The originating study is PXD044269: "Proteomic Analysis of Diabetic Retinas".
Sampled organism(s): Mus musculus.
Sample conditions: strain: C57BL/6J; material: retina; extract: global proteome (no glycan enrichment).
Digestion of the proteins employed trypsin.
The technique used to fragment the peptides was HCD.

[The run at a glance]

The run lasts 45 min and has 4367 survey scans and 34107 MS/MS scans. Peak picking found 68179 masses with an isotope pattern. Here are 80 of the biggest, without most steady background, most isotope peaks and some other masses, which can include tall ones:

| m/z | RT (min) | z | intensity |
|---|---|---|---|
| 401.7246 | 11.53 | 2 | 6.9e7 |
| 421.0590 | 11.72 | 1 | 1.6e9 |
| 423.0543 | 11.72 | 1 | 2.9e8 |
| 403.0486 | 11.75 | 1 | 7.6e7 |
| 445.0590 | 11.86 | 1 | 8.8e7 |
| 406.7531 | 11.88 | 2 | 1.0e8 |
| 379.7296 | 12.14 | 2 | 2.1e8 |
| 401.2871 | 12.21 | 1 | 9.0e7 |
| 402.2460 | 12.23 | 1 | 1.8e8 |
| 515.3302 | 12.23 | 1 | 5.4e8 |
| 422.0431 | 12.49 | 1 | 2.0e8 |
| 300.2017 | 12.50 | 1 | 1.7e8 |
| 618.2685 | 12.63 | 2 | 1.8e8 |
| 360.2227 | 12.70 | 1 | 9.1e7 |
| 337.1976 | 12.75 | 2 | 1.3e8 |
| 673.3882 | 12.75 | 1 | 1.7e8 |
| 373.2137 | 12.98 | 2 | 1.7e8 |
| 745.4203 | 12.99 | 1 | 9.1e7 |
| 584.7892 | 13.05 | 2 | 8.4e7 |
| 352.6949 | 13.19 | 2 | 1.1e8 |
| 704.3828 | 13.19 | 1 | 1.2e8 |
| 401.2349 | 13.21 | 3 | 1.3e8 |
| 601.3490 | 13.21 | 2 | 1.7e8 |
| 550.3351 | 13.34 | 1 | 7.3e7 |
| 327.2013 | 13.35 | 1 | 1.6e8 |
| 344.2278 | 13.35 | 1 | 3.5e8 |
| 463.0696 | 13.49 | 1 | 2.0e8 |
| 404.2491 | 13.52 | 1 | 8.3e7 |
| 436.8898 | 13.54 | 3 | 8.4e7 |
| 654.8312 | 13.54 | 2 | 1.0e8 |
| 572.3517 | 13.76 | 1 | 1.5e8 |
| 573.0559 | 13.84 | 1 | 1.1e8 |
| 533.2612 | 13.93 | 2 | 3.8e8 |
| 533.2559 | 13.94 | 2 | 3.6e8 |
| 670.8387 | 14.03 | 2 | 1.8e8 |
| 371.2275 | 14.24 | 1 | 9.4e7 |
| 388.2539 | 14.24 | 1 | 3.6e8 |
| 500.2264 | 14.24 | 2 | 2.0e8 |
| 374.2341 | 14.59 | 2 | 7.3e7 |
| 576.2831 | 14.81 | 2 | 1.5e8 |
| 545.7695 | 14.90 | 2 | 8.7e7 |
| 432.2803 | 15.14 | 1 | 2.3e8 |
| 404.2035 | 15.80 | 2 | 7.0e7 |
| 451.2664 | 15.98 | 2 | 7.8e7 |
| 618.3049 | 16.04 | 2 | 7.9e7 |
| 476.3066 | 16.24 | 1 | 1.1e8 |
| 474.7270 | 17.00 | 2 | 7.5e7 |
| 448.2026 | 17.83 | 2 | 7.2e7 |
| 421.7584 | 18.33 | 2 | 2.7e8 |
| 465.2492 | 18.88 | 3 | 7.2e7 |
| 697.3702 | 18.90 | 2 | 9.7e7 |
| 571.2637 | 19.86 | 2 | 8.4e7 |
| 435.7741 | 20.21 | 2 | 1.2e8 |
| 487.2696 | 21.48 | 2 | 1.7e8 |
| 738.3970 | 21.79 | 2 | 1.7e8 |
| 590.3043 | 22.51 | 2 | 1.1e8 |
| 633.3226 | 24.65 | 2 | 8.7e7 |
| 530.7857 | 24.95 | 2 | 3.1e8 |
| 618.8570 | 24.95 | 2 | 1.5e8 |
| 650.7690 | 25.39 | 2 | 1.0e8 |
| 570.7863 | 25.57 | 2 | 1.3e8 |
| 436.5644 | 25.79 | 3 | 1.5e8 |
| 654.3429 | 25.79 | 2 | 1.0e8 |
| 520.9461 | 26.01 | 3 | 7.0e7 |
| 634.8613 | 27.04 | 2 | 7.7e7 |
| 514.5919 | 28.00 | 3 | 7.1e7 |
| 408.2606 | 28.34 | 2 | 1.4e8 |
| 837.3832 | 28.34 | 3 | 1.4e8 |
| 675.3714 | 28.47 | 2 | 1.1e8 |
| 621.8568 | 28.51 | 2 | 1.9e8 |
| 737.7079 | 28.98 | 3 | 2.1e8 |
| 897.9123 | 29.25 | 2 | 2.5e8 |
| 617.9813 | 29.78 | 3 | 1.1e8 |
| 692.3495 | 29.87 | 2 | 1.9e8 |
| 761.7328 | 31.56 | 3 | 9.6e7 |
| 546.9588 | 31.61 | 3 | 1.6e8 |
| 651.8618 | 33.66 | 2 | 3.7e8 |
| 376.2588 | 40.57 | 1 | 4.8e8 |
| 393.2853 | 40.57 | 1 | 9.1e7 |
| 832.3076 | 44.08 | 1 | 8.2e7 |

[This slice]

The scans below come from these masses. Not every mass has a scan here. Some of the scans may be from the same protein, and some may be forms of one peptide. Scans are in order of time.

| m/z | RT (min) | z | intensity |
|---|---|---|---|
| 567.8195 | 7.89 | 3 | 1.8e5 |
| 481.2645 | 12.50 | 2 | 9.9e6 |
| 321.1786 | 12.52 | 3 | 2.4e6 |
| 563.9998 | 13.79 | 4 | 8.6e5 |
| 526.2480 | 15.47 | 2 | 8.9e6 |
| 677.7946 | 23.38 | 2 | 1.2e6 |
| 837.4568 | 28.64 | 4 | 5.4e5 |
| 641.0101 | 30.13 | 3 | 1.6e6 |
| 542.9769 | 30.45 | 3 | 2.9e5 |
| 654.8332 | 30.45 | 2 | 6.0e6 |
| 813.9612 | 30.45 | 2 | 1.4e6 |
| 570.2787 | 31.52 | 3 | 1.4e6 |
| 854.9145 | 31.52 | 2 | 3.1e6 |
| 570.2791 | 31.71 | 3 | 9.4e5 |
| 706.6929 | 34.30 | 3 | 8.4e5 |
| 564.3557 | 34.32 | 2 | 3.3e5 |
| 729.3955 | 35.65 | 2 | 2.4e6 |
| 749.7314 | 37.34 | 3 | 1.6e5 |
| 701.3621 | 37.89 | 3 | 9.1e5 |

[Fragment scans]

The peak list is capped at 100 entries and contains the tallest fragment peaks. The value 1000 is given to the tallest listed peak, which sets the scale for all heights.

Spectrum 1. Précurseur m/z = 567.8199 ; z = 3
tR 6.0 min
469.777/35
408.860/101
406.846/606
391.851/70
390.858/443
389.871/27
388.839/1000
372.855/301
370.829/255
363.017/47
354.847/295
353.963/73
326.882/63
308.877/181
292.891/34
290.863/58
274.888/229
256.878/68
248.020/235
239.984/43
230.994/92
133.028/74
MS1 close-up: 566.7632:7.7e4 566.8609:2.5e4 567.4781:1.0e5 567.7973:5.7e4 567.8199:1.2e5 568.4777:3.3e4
Peptide: no reliable match

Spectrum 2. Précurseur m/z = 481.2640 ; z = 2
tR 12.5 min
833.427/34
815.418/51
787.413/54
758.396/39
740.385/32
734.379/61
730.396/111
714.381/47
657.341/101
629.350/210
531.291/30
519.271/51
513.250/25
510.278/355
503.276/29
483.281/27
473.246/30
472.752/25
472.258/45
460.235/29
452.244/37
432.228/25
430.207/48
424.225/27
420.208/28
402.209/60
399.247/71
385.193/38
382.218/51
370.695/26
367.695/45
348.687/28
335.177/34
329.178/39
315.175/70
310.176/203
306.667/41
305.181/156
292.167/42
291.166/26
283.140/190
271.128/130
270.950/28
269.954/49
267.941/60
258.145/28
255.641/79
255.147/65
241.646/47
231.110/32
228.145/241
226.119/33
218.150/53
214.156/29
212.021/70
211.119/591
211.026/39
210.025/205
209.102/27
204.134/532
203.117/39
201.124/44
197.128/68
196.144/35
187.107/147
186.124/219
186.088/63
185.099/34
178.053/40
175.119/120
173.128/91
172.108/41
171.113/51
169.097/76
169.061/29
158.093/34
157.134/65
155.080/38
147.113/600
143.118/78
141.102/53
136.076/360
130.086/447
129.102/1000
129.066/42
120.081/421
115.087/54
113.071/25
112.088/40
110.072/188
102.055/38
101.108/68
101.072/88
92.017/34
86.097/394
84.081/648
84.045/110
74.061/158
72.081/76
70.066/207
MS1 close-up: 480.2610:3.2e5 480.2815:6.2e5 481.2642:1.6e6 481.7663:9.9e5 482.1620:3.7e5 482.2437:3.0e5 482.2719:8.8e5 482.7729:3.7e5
Peptide: ARPGQFTGK - very strong, 99%
Protein: Retinal guanylyl cyclase 1 (Gucy2e, P52785)
Explained peaks:
147.113	y_1+ +K
204.134	y_2+ +G
305.181	y_3+ +T
452.244	y_4+ +F
734.379	y_7+ +PGQ
367.695	y_7++
228.145	b_2+ +AR
382.218	b_4+ +PG
510.278	b_5+ +Q
255.641	b_5++
657.341	b_6+ +F
329.178	b_6++
758.396	b_7+ +T
815.418	b_8+ +G
129.102	y_1-H2O+
130.086	y_1-NH3+
186.124	y_2-H2O+
187.107	y_2-NH3+
211.119	b_2-NH3+
740.385	b_7-H2O+
370.695	b_7-H2O++
629.350	a_6+
730.396	a_7+
472.258	prec-H2O++
472.752	prec-NH3++
283.140	internal-PGQ
430.207	internal-PGQF
70.066	imm P
74.061	imm T
84.045	imm Q-NH3
84.081	imm K-NH3
101.072	imm Q
101.108	imm K
112.088	imm R-NH3
120.081	imm F

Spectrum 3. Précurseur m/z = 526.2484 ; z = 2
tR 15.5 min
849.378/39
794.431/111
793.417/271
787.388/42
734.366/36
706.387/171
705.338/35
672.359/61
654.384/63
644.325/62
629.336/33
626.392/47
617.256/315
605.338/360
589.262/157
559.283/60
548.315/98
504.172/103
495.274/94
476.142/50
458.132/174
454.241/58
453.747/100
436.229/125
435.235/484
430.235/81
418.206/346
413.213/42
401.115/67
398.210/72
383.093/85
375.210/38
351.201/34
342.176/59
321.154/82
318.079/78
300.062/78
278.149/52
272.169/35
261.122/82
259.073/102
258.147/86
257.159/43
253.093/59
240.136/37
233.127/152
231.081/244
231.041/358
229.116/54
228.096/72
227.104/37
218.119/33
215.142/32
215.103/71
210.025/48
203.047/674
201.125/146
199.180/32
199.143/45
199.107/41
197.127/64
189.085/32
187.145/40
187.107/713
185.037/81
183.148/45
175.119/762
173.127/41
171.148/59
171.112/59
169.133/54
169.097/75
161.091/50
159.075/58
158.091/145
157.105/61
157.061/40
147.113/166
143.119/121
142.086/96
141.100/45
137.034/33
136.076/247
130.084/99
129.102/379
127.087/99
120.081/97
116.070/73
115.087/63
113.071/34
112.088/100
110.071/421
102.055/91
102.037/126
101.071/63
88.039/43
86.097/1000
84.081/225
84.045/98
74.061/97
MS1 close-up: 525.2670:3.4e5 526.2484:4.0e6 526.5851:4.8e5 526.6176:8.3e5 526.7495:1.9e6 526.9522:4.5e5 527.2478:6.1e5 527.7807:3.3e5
Peptide: M(ox)E(-h2o)STGLPYR - strong, 90%
Protein: Retinal guanylyl cyclase 1 (Gucy2e, P52785) (or a close relative)
Explained peaks:
175.119	y_1+ +R
435.235	y_3+ +PY
548.315	y_4+ +L
605.338	y_5+ +G
706.387	y_6+ +T
793.417	y_7+ +S
259.073	b_2+ +M(ox)E(-h2o)
504.172	b_5+ +STG
617.256	b_6+ +L
158.091	y_1-NH3+
321.154	y_2-NH3+
418.206	y_3-NH3+
231.081	a_2+
589.262	a_6+
74.061	imm T
86.097	imm L/I
112.088	imm R-NH3
136.076	imm Y

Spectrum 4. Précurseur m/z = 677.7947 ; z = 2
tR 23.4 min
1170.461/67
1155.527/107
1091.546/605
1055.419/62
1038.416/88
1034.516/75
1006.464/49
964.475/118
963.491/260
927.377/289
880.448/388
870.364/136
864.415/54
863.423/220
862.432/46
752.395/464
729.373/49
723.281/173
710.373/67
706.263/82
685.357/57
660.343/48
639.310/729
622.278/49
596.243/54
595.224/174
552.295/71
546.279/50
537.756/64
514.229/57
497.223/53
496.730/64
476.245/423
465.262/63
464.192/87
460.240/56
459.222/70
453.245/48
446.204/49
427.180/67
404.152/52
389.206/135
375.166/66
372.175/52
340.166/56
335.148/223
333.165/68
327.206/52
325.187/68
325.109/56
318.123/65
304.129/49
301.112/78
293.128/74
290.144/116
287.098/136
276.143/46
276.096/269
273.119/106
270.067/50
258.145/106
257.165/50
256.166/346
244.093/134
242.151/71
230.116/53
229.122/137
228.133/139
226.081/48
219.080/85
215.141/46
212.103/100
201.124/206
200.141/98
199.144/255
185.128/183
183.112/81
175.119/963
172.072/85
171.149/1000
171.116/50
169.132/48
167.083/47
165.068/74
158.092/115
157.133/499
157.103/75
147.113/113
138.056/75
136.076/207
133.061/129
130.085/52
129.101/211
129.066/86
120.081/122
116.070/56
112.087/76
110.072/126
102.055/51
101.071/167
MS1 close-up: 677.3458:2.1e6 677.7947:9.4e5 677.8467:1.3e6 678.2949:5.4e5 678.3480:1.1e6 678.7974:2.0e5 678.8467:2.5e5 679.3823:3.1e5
Peptide: ALDQGFQMEC(cam)R - very strong, 99%
Protein: Retinal guanylyl cyclase 1 (Gucy2e, P52785)
Explained peaks:
175.119	y_1+ +R
335.148	y_2+ +C(cam)
464.192	y_3+ +E
595.224	y_4+ +M
723.281	y_5+ +Q
870.364	y_6+ +F
927.377	y_7+ +G
1055.419	y_8+ +Q
1170.461	y_9+ +D
185.128	b_2+ +AL
158.092	y_1-NH3+
318.123	y_2-NH3+
706.263	y_5-NH3+
1038.416	y_8-NH3+
157.133	a_2+
301.112	internal-DQG
101.071	imm Q
102.055	imm E
112.087	imm R-NH3
120.081	imm F
Further peaks fit a co-eluting peptide: VVGAM(ox)QLYSVDR (2+, m/z 677.35): b_2+ 199.144, b_3+ 256.166, y_2+ 290.144, y_4+ 476.245, y_5+ 639.310, y_6+ 752.395, y_7+ 880.448

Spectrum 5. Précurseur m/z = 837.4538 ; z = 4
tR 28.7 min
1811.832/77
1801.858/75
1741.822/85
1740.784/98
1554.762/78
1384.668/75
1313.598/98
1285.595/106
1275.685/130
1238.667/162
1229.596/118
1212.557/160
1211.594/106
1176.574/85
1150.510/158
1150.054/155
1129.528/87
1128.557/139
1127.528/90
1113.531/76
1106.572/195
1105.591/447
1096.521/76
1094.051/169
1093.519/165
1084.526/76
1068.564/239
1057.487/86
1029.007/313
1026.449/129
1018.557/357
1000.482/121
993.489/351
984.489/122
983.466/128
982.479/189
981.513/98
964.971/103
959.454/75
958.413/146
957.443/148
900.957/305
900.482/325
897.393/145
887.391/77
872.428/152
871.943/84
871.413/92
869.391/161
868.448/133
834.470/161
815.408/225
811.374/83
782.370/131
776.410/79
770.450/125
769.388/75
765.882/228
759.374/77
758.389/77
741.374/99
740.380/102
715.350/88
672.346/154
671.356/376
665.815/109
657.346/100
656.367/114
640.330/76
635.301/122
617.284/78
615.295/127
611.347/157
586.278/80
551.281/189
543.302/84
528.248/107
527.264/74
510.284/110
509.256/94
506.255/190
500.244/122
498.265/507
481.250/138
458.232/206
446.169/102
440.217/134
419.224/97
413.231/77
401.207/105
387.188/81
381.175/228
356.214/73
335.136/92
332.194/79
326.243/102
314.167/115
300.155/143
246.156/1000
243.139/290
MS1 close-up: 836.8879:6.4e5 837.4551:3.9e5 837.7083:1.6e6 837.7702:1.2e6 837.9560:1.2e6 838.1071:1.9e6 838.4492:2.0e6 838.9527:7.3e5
Peptide: LGFNKPIPKPPDLQPGASNHGISLQEIPPER - strong, 90%
Protein: Retinal guanylyl cyclase 1 (Gucy2e, P52785)
Explained peaks:
401.207	y_3+ +PER
498.265	y_4+ +P
611.347	y_5+ +I
740.380	y_6+ +E
868.448	y_7+ +Q
1068.564	y_9+ +SL
1238.667	y_11+ +GI
770.450	b_7+
815.408	y_15-H2O++

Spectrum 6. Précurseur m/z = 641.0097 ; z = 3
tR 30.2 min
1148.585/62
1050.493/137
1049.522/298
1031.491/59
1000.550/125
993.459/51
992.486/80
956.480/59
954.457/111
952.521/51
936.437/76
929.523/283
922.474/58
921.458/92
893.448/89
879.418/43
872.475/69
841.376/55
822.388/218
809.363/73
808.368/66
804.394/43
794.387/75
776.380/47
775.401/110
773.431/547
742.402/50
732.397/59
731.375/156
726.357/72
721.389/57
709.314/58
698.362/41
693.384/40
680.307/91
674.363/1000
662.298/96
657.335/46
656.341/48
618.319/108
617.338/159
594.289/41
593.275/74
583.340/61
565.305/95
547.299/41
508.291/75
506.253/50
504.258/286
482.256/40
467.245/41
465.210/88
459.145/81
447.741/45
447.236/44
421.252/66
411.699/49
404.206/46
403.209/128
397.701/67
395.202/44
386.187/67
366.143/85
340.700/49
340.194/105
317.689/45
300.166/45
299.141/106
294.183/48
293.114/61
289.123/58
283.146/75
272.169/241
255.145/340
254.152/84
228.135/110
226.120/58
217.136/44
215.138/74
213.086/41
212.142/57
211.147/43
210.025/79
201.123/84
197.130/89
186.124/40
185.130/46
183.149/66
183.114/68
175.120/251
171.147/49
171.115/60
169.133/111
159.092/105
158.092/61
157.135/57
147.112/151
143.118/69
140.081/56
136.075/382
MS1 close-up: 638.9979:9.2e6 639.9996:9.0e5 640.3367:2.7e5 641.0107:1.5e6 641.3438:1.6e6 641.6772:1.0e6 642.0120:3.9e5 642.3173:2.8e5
Peptide: IGLHSGPC(cam)VAGVVGLTMPR - very strong, 99%
Protein: Retinal guanylyl cyclase 1 (Gucy2e, P52785)
Explained peaks:
175.120	y_1+ +R
272.169	y_2+ +P
403.209	y_3+ +M
504.258	y_4+ +T
617.338	y_5+ +L
674.363	y_6+ +G
773.431	y_7+ +V
929.523	y_9+ +GV
1000.550	y_10+ +A
171.115	b_2+ +IG
421.252	b_4+ +LH
508.291	b_5+ +S
565.305	b_6+ +G
822.388	b_8+ +PC(cam)
411.699	b_8++
921.458	b_9+ +V
992.486	b_10+ +A
1049.522	b_11+ +G
1148.585	b_12+ +V
158.092	y_1-NH3+
255.145	y_2-NH3+
386.187	y_3-NH3+
300.166	y_5-H2O++
657.335	y_6-NH3+
698.362	y_14-H2O++
547.299	b_6-H2O+
804.394	b_8-H2O+
1031.491	b_11-H2O+
143.118	a_2+
197.130	internal-LT-H2O
215.138	internal-LT
228.135	internal-VAG
395.202	internal-GLHS

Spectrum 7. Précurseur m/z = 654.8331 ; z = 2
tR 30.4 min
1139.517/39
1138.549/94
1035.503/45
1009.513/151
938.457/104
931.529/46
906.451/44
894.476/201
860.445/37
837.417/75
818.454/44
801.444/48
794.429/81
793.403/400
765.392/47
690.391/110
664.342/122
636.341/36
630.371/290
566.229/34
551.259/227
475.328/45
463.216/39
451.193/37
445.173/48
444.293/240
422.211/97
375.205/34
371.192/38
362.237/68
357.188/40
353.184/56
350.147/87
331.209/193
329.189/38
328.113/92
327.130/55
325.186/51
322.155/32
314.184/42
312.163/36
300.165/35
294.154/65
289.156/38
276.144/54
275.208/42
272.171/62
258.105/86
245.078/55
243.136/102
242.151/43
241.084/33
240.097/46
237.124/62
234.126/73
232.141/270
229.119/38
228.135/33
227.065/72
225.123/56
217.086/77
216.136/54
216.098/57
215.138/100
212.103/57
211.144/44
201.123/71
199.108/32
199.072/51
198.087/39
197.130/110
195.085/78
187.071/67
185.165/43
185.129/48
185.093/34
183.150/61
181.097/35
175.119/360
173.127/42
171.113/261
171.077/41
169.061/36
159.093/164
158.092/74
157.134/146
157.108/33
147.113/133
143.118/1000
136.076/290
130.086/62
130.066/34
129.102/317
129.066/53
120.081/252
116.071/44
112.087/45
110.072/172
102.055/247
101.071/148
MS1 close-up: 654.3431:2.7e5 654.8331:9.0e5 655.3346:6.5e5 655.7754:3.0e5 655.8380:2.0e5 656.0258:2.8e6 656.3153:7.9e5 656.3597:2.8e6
Peptide: GIEDTYWLVGR - very strong, 99%
Protein: Retinal guanylyl cyclase 1 (Gucy2e, P52785)
Explained peaks:
175.119	y_1+ +R
232.141	y_2+ +G
331.209	y_3+ +V
444.293	y_4+ +L
630.371	y_5+ +W
894.476	y_7+ +TY
1009.513	y_8+ +D
1138.549	y_9+ +E
171.113	b_2+ +GI
157.108	y_1-H2O+
158.092	y_1-NH3+
314.184	y_3-NH3+
143.118	a_2+
102.055	imm E
112.087	imm R-NH3
136.076	imm Y
159.093	imm W

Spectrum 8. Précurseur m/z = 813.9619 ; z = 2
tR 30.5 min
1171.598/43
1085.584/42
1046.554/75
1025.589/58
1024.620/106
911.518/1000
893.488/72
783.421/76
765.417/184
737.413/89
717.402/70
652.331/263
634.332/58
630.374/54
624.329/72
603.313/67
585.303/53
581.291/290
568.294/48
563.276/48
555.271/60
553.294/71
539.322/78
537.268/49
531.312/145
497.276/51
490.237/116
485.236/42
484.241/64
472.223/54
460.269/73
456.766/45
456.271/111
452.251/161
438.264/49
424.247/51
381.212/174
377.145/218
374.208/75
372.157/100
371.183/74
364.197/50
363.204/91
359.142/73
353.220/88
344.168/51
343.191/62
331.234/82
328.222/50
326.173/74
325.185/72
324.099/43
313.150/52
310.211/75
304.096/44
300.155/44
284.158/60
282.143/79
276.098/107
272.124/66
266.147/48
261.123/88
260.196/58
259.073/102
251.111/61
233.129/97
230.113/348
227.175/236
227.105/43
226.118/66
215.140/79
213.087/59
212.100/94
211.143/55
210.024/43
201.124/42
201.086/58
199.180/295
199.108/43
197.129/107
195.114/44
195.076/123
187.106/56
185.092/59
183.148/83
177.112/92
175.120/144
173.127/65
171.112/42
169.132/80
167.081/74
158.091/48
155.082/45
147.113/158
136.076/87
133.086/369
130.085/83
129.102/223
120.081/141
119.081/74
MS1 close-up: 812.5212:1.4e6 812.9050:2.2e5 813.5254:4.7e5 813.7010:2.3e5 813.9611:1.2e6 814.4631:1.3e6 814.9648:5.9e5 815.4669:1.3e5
Peptide: LLTQM(ox)LPPSVAEALK - very strong, 99%
Protein: Retinal guanylyl cyclase 1 (Gucy2e, P52785)
Explained peaks:
147.113	y_1+ +K
260.196	y_2+ +L
331.234	y_3+ +A
460.269	y_4+ +E
531.312	y_5+ +A
630.374	y_6+ +V
717.402	y_7+ +S
911.518	y_9+ +PP
456.271	y_9++
227.175	b_2+ +LL
328.222	b_3+ +T
603.313	b_5+ +QM(ox)
129.102	y_1-H2O+
130.085	y_1-NH3+
310.211	b_3-H2O+
438.264	b_4-H2O+
585.303	b_5-H2O+
893.488	b_8-NH3+
199.180	a_2+
272.124	internal-AEA
282.143	internal-PPS
284.158	internal-PSV
300.155	internal-VAE
377.145	internal-TQM(ox)
381.212	internal-PPSV
452.251	internal-PPSVA
484.241	internal-PSVAE
581.291	internal-PPSVAE

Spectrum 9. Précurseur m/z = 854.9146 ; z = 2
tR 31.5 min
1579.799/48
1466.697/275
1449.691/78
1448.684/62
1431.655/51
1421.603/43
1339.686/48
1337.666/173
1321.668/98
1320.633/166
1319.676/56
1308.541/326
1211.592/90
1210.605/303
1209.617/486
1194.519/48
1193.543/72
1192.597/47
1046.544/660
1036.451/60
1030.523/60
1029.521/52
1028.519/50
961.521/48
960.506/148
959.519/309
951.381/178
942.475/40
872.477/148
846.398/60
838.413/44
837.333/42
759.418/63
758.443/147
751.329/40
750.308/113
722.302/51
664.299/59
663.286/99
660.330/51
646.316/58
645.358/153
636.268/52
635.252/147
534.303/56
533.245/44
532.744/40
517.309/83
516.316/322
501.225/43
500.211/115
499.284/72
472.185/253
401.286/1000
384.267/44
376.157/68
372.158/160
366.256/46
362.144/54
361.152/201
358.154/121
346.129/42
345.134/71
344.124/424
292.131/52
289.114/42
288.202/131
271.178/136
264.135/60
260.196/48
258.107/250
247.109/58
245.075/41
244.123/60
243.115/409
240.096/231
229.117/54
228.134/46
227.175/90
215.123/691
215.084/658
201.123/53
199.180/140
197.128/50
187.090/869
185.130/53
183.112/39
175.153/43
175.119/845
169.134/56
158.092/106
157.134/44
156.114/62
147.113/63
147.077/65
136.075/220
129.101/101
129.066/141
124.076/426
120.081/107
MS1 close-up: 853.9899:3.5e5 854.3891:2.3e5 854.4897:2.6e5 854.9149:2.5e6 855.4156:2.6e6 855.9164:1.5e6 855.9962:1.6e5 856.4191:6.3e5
Peptide: unassigned

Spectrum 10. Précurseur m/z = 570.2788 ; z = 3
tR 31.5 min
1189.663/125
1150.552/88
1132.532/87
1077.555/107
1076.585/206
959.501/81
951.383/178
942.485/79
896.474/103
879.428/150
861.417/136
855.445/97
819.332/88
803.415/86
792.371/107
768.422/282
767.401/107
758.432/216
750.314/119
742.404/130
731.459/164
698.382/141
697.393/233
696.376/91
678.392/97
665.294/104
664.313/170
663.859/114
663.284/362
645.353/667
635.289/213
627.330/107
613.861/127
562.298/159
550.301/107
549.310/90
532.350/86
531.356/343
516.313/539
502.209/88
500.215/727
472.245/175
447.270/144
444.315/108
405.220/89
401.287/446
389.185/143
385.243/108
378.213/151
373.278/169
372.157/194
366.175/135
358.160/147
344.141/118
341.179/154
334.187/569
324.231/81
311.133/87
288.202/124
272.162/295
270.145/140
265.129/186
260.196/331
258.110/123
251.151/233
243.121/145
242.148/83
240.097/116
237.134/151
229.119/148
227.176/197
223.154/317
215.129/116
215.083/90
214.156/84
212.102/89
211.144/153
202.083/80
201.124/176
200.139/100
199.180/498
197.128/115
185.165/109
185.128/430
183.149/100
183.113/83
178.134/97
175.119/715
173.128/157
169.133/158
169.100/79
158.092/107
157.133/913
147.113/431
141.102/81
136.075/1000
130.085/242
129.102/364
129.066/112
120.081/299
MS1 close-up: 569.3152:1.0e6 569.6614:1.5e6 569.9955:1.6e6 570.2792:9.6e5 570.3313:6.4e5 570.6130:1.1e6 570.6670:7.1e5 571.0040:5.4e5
Peptide: M(ox)LE(-h2o)QYSSNLEDLIR - moderate, 80%
Protein: Retinal guanylyl cyclase 1 (Gucy2e, P52785) (or a close relative), if the peptide is right
Explained peaks:
175.119	y_1+ +R
288.202	y_2+ +I
401.287	y_3+ +L
516.313	y_4+ +D
645.353	y_5+ +E
758.432	y_6+ +L
959.501	y_8+ +SN
372.157	b_3+ +M(ox)LE(-h2o)
500.215	b_4+ +Q
663.284	b_5+ +Y
750.314	b_6+ +S
951.383	b_8+ +SN
158.092	y_1-NH3+
855.445	y_7-NH3+
942.485	y_8-NH3+
197.128	b_2-CH4SO+
819.332	b_7-H2O+
358.160	internal-LED
136.075	imm Y

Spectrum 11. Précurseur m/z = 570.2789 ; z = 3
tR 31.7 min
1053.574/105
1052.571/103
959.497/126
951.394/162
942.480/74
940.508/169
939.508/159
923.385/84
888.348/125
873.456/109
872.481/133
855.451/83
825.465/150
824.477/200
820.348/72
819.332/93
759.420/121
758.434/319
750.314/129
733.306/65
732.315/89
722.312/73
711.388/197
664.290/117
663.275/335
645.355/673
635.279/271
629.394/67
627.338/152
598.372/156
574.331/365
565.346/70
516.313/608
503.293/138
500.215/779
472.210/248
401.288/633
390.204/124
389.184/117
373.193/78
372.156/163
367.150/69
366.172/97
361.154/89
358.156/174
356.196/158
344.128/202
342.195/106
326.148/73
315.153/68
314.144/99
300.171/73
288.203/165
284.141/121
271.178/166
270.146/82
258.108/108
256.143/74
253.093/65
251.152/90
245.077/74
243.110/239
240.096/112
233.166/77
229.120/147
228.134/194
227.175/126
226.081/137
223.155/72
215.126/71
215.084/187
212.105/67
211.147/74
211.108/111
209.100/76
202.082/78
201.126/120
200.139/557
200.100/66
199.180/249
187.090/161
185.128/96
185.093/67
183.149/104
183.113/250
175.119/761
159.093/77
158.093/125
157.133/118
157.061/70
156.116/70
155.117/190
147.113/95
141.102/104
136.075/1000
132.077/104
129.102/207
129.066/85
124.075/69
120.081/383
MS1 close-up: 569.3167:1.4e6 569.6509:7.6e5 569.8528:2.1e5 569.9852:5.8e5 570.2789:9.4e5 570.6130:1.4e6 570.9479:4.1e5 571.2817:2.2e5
Peptide: M(ox)LE(-h2o)QYSSNLEDLIR - moderate, 80%
Protein: Retinal guanylyl cyclase 1 (Gucy2e, P52785) (or a close relative), if the peptide is right
Explained peaks:
175.119	y_1+ +R
288.203	y_2+ +I
401.288	y_3+ +L
516.313	y_4+ +D
645.355	y_5+ +E
758.434	y_6+ +L
872.481	y_7+ +N
959.497	y_8+ +S
372.156	b_3+ +M(ox)LE(-h2o)
500.215	b_4+ +Q
663.275	b_5+ +Y
750.314	b_6+ +S
951.394	b_8+ +SN
158.093	y_1-NH3+
271.178	y_2-NH3+
627.338	y_5-H2O+
855.451	y_7-NH3+
942.480	y_8-NH3+
732.315	b_6-H2O+
819.332	b_7-H2O+
722.312	a_6+
923.385	a_8+
136.075	imm Y

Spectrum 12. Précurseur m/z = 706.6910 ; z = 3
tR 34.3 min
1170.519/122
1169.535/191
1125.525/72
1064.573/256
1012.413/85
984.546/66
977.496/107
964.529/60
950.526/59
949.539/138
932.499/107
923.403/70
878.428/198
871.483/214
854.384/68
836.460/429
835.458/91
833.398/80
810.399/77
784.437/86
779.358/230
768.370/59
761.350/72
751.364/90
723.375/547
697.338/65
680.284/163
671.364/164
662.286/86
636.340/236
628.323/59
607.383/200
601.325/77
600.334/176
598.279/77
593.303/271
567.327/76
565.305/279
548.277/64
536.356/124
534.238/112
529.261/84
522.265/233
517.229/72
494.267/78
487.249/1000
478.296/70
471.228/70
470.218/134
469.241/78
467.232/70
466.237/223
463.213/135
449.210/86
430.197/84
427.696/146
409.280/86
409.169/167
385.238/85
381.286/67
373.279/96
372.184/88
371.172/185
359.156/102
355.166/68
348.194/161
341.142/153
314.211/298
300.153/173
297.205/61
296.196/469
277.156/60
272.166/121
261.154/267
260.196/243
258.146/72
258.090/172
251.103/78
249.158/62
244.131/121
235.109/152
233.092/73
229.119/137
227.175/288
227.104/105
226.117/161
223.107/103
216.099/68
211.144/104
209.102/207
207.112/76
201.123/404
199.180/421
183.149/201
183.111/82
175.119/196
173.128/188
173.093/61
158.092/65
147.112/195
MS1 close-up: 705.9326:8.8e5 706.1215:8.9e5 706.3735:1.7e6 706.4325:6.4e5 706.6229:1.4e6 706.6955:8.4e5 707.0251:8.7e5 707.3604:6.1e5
Peptide: HAAEIANM(ox)SLDILSAVGSFR - very strong, 99%
Protein: Retinal guanylyl cyclase 1 (Gucy2e, P52785)
Explained peaks:
175.119	y_1+ +R
466.237	y_4+ +GSF
565.305	y_5+ +V
636.340	y_6+ +A
723.375	y_7+ +S
836.460	y_8+ +L
949.539	y_9+ +I
1064.573	y_10+ +D
209.102	b_2+ +HA
522.265	b_5+ +AEI
593.303	b_6+ +A
854.384	b_8+ +NM(ox)
427.696	b_8++
1169.535	b_11+ +SLD
158.092	y_1-NH3+
449.210	y_4-NH3+
548.277	y_5-NH3+
923.403	b_9-H2O+
768.370	b_15-H2O++
494.267	a_5+
226.117	internal-VGS-H2O
244.131	internal-VGS
258.146	internal-SAV
Further peaks fit a co-eluting peptide: YSADKDVVVLTSGHTGGVAEDIAYILK (4+, m/z 706.12): y_1+ 147.112, b_2+ 251.103, y_2+ 260.196, y_3+ 373.279, y_5+ 607.383, b_6+ 680.284, b_7+ 779.358, b_8+ 878.428, y_8+ 964.529, b_9+ 977.496

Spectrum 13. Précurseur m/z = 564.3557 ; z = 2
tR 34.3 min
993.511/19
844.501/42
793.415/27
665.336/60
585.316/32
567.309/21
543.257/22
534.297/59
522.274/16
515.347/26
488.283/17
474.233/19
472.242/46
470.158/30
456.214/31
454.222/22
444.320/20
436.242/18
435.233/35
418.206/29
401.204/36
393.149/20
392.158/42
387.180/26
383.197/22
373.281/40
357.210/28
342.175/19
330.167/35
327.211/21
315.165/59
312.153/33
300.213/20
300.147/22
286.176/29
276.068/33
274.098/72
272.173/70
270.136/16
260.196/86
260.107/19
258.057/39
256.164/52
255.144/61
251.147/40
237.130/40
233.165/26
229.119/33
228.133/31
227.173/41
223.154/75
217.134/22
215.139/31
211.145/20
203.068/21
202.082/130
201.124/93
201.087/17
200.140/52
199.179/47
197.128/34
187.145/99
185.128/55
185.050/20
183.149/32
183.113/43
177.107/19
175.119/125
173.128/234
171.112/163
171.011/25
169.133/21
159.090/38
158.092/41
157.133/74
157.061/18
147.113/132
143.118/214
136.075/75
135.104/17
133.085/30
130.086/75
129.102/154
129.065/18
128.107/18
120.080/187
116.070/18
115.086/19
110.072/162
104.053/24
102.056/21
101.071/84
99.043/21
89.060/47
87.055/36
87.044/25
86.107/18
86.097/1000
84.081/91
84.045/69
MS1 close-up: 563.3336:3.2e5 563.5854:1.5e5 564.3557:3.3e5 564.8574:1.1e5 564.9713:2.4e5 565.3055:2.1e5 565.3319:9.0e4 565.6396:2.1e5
Peptide: VALDTLAALLK - very strong, 99%
Protein: Cytosolic carboxypeptidase 1 (Agtpbp1, Q641K1)
Explained peaks:
147.113	y_1+ +K
260.196	y_2+ +L
373.281	y_3+ +L
444.320	y_4+ +A
171.112	b_2+ +VA
129.102	y_1-H2O+
130.086	y_1-NH3+
143.118	a_2+
256.164	internal-LAA
286.176	internal-TLA
312.153	internal-LDT-H2O
330.167	internal-LDT
357.210	internal-TLAA
401.204	internal-ALDT
84.081	imm K-NH3
86.097	imm L/I

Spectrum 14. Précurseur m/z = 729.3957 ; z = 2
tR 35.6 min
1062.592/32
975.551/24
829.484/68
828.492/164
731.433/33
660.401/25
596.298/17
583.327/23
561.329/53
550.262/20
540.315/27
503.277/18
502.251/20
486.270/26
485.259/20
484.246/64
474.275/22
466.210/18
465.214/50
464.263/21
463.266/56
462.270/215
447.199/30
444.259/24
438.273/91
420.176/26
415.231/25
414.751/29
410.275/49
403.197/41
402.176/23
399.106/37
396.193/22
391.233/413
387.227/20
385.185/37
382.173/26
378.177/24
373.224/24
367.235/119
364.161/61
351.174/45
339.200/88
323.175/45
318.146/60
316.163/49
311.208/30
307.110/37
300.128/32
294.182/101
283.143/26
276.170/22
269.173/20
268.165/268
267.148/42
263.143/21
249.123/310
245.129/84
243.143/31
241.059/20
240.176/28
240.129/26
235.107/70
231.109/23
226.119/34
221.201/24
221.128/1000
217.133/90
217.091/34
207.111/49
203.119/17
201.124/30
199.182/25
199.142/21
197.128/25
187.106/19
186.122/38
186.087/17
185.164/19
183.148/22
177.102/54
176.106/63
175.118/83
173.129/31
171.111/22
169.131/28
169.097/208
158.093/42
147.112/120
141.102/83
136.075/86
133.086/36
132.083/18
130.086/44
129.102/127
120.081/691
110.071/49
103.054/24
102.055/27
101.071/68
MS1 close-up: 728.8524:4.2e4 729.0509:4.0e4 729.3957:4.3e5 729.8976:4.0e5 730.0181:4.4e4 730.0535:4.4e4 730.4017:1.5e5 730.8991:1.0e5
Peptide: TFFSFPAVVAPFK - very strong, 99%
Protein: Glycine--tRNA ligase (Gars1, Q9CZD3)
Explained peaks:
147.112	y_1+ +K
294.182	y_2+ +F
391.233	y_3+ +P
462.270	y_4+ +A
561.329	y_5+ +V
660.401	y_6+ +V
731.433	y_7+ +A
828.492	y_8+ +P
414.751	y_8++
975.551	y_9+ +F
1062.592	y_10+ +S
249.123	b_2+ +TF
396.193	b_3+ +F
129.102	y_1-H2O+
130.086	y_1-NH3+
276.170	y_2-H2O+
373.224	y_3-H2O+
444.259	y_4-H2O+
231.109	b_2-H2O+
378.177	b_3-H2O+
465.214	b_4-H2O+
221.128	a_2+
141.102	internal-PA-CO
169.097	internal-PA
171.111	internal-AV
199.142	internal-VV
207.111	internal-FS-CO
217.133	internal-FP-CO
235.107	internal-FS
245.129	internal-FP
268.165	internal-PAV
316.163	internal-FPA
364.161	internal-FFS-H2O
367.235	internal-PAVV
382.173	internal-FFS
403.197	internal-SFPA
415.231	internal-FPAV
120.081	imm F

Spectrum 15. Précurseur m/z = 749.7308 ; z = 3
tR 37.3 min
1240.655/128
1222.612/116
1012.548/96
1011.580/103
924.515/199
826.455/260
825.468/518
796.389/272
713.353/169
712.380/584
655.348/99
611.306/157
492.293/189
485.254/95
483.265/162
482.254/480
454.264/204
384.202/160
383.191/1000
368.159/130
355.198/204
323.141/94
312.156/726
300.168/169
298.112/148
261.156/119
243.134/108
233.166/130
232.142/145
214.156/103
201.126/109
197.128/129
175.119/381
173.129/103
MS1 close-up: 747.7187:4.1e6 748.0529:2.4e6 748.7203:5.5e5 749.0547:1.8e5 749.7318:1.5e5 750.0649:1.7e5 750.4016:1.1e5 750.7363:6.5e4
Peptide: (+26)-LGDAVEQGVINNSVLGYFIGR - strong, 90%
Protein: Glycine--tRNA ligase (Gars1, Q9CZD3)
Explained peaks:
175.119	y_1+ +R
232.142	y_2+ +G
492.293	y_4+ +FI
655.348	y_5+ +Y
712.380	y_6+ +G
825.468	y_7+ +L
924.515	y_8+ +V
1011.580	y_9+ +S
197.128	b_2+ +(+26)-LG
312.156	b_3+ +D
383.191	b_4+ +A
482.254	b_5+ +V
611.306	b_6+ +E
796.389	b_8+ +QG
454.264	y_8-NH3++
1222.612	y_11-NH3+
355.198	a_4+
368.159	internal-GYF

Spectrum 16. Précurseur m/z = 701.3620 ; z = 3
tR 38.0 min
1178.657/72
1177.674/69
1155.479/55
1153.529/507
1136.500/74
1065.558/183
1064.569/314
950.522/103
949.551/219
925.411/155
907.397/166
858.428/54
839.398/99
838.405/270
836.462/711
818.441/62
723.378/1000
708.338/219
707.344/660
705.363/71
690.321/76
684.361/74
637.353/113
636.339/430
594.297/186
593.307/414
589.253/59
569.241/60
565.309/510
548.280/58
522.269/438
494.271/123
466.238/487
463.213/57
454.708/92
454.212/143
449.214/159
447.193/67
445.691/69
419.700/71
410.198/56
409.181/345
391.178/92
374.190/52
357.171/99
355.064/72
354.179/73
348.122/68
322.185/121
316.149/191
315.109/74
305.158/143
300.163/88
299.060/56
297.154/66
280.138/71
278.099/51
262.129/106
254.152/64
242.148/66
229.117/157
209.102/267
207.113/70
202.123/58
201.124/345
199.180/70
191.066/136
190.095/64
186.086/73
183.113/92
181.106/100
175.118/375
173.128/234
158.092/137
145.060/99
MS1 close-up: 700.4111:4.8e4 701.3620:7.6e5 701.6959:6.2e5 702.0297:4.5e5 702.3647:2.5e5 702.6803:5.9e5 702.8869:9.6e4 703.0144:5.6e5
Against scan 12, this peptide measures about 15.99 Da lighter. Recurring here: that scan's y_1+, y_4+, y_5+, y_6+, y_7+, y_8+, y_9+ and y_10+. Shifted by that mass, divided by the ion's charge: that scan's b_8++ to 419.700, b_11+ to 1153.529.
Peptide: HAAEIANMSLDILSAVGSFR - very strong, 99%
Protein: Retinal guanylyl cyclase 1 (Gucy2e, P52785)
Explained peaks:
175.118	y_1+ +R
322.185	y_2+ +F
466.238	y_4+ +GS
565.309	y_5+ +V
636.339	y_6+ +A
723.378	y_7+ +S
836.462	y_8+ +L
949.551	y_9+ +I
1064.569	y_10+ +D
1177.674	y_11+ +L
209.102	b_2+ +HA
280.138	b_3+ +A
409.181	b_4+ +E
522.269	b_5+ +I
593.307	b_6+ +A
297.154	b_6++
707.344	b_7+ +N
354.179	b_7++
419.700	b_8++ +M
925.411	b_9+ +S
463.213	b_9++
1153.529	b_11+ +LD
158.092	y_1-NH3+
305.158	y_2-NH3+
449.214	y_4-NH3+
548.280	y_5-NH3+
705.363	y_7-H2O+
818.441	y_8-H2O+
262.129	b_3-H2O+
391.178	b_4-H2O+
690.321	b_7-NH3+
907.397	b_9-H2O+
454.212	b_9-H2O++
454.708	b_9-NH3++
1136.500	b_11-NH3+
181.106	a_2+
494.271	a_5+
145.060	internal-GS
173.128	internal-SL-CO
183.113	internal-SL-H2O
186.086	internal-AN
201.124	internal-SL
229.117	internal-LD
316.149	internal-SLD
447.193	internal-MSLD

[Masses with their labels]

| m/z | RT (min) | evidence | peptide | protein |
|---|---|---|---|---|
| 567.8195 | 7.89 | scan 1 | unassigned | - |
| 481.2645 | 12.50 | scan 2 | ARPGQFTGK | Gucy2e |
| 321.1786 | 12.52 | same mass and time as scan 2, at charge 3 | ARPGQFTGK | Gucy2e |
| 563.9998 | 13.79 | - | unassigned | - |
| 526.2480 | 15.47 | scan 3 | M(ox)E(-h2o)STGLPYR | Gucy2e (or a close relative) |
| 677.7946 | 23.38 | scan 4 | ALDQGFQMEC(cam)R | Gucy2e |
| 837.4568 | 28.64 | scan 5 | LGFNKPIPKPPDLQPGASNHGISLQEIPPER | Gucy2e |
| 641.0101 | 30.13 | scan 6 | IGLHSGPC(cam)VAGVVGLTMPR | Gucy2e |
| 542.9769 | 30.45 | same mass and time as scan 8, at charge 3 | LLTQM(ox)LPPSVAEALK | Gucy2e |
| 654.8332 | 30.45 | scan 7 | GIEDTYWLVGR | Gucy2e |
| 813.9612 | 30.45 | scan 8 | LLTQM(ox)LPPSVAEALK | Gucy2e |
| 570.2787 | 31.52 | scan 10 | M(ox)LE(-h2o)QYSSNLEDLIR (uncertain) | Gucy2e (or a close relative), if the peptide is right |
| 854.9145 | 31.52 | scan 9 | unassigned | - |
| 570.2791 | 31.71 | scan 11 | M(ox)LE(-h2o)QYSSNLEDLIR (uncertain) | Gucy2e (or a close relative), if the peptide is right |
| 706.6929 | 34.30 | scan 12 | HAAEIANM(ox)SLDILSAVGSFR | Gucy2e |
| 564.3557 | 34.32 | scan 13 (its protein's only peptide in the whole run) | VALDTLAALLK | Agtpbp1 (rests on one peptide) |
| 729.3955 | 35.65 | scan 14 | TFFSFPAVVAPFK | Gars1 |
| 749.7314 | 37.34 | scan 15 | (+26)-LGDAVEQGVINNSVLGYFIGR | Gars1 |
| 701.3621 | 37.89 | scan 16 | HAAEIANMSLDILSAVGSFR | Gucy2e |

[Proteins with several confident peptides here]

- Scans 2, 3, 4, 5, 6, 7, 8, 12 and 16: 8 peptides of Retinal guanylyl cyclase 1 (Gucy2e, P52785). These scans cover residues 855-869, 948-967, 980-998, 1012-1020, 1033-1043, 1052-1093 and 1100-1108 of its 1108 residues. 1 of the peptides could also come from a close relative. Scans 10 and 11 may belong here too.
- Scans 14 and 15: 2 peptides of Glycine--tRNA ligase (Gars1, Q9CZD3). These scans cover residues 382-402 and 593-605 of its 729 residues.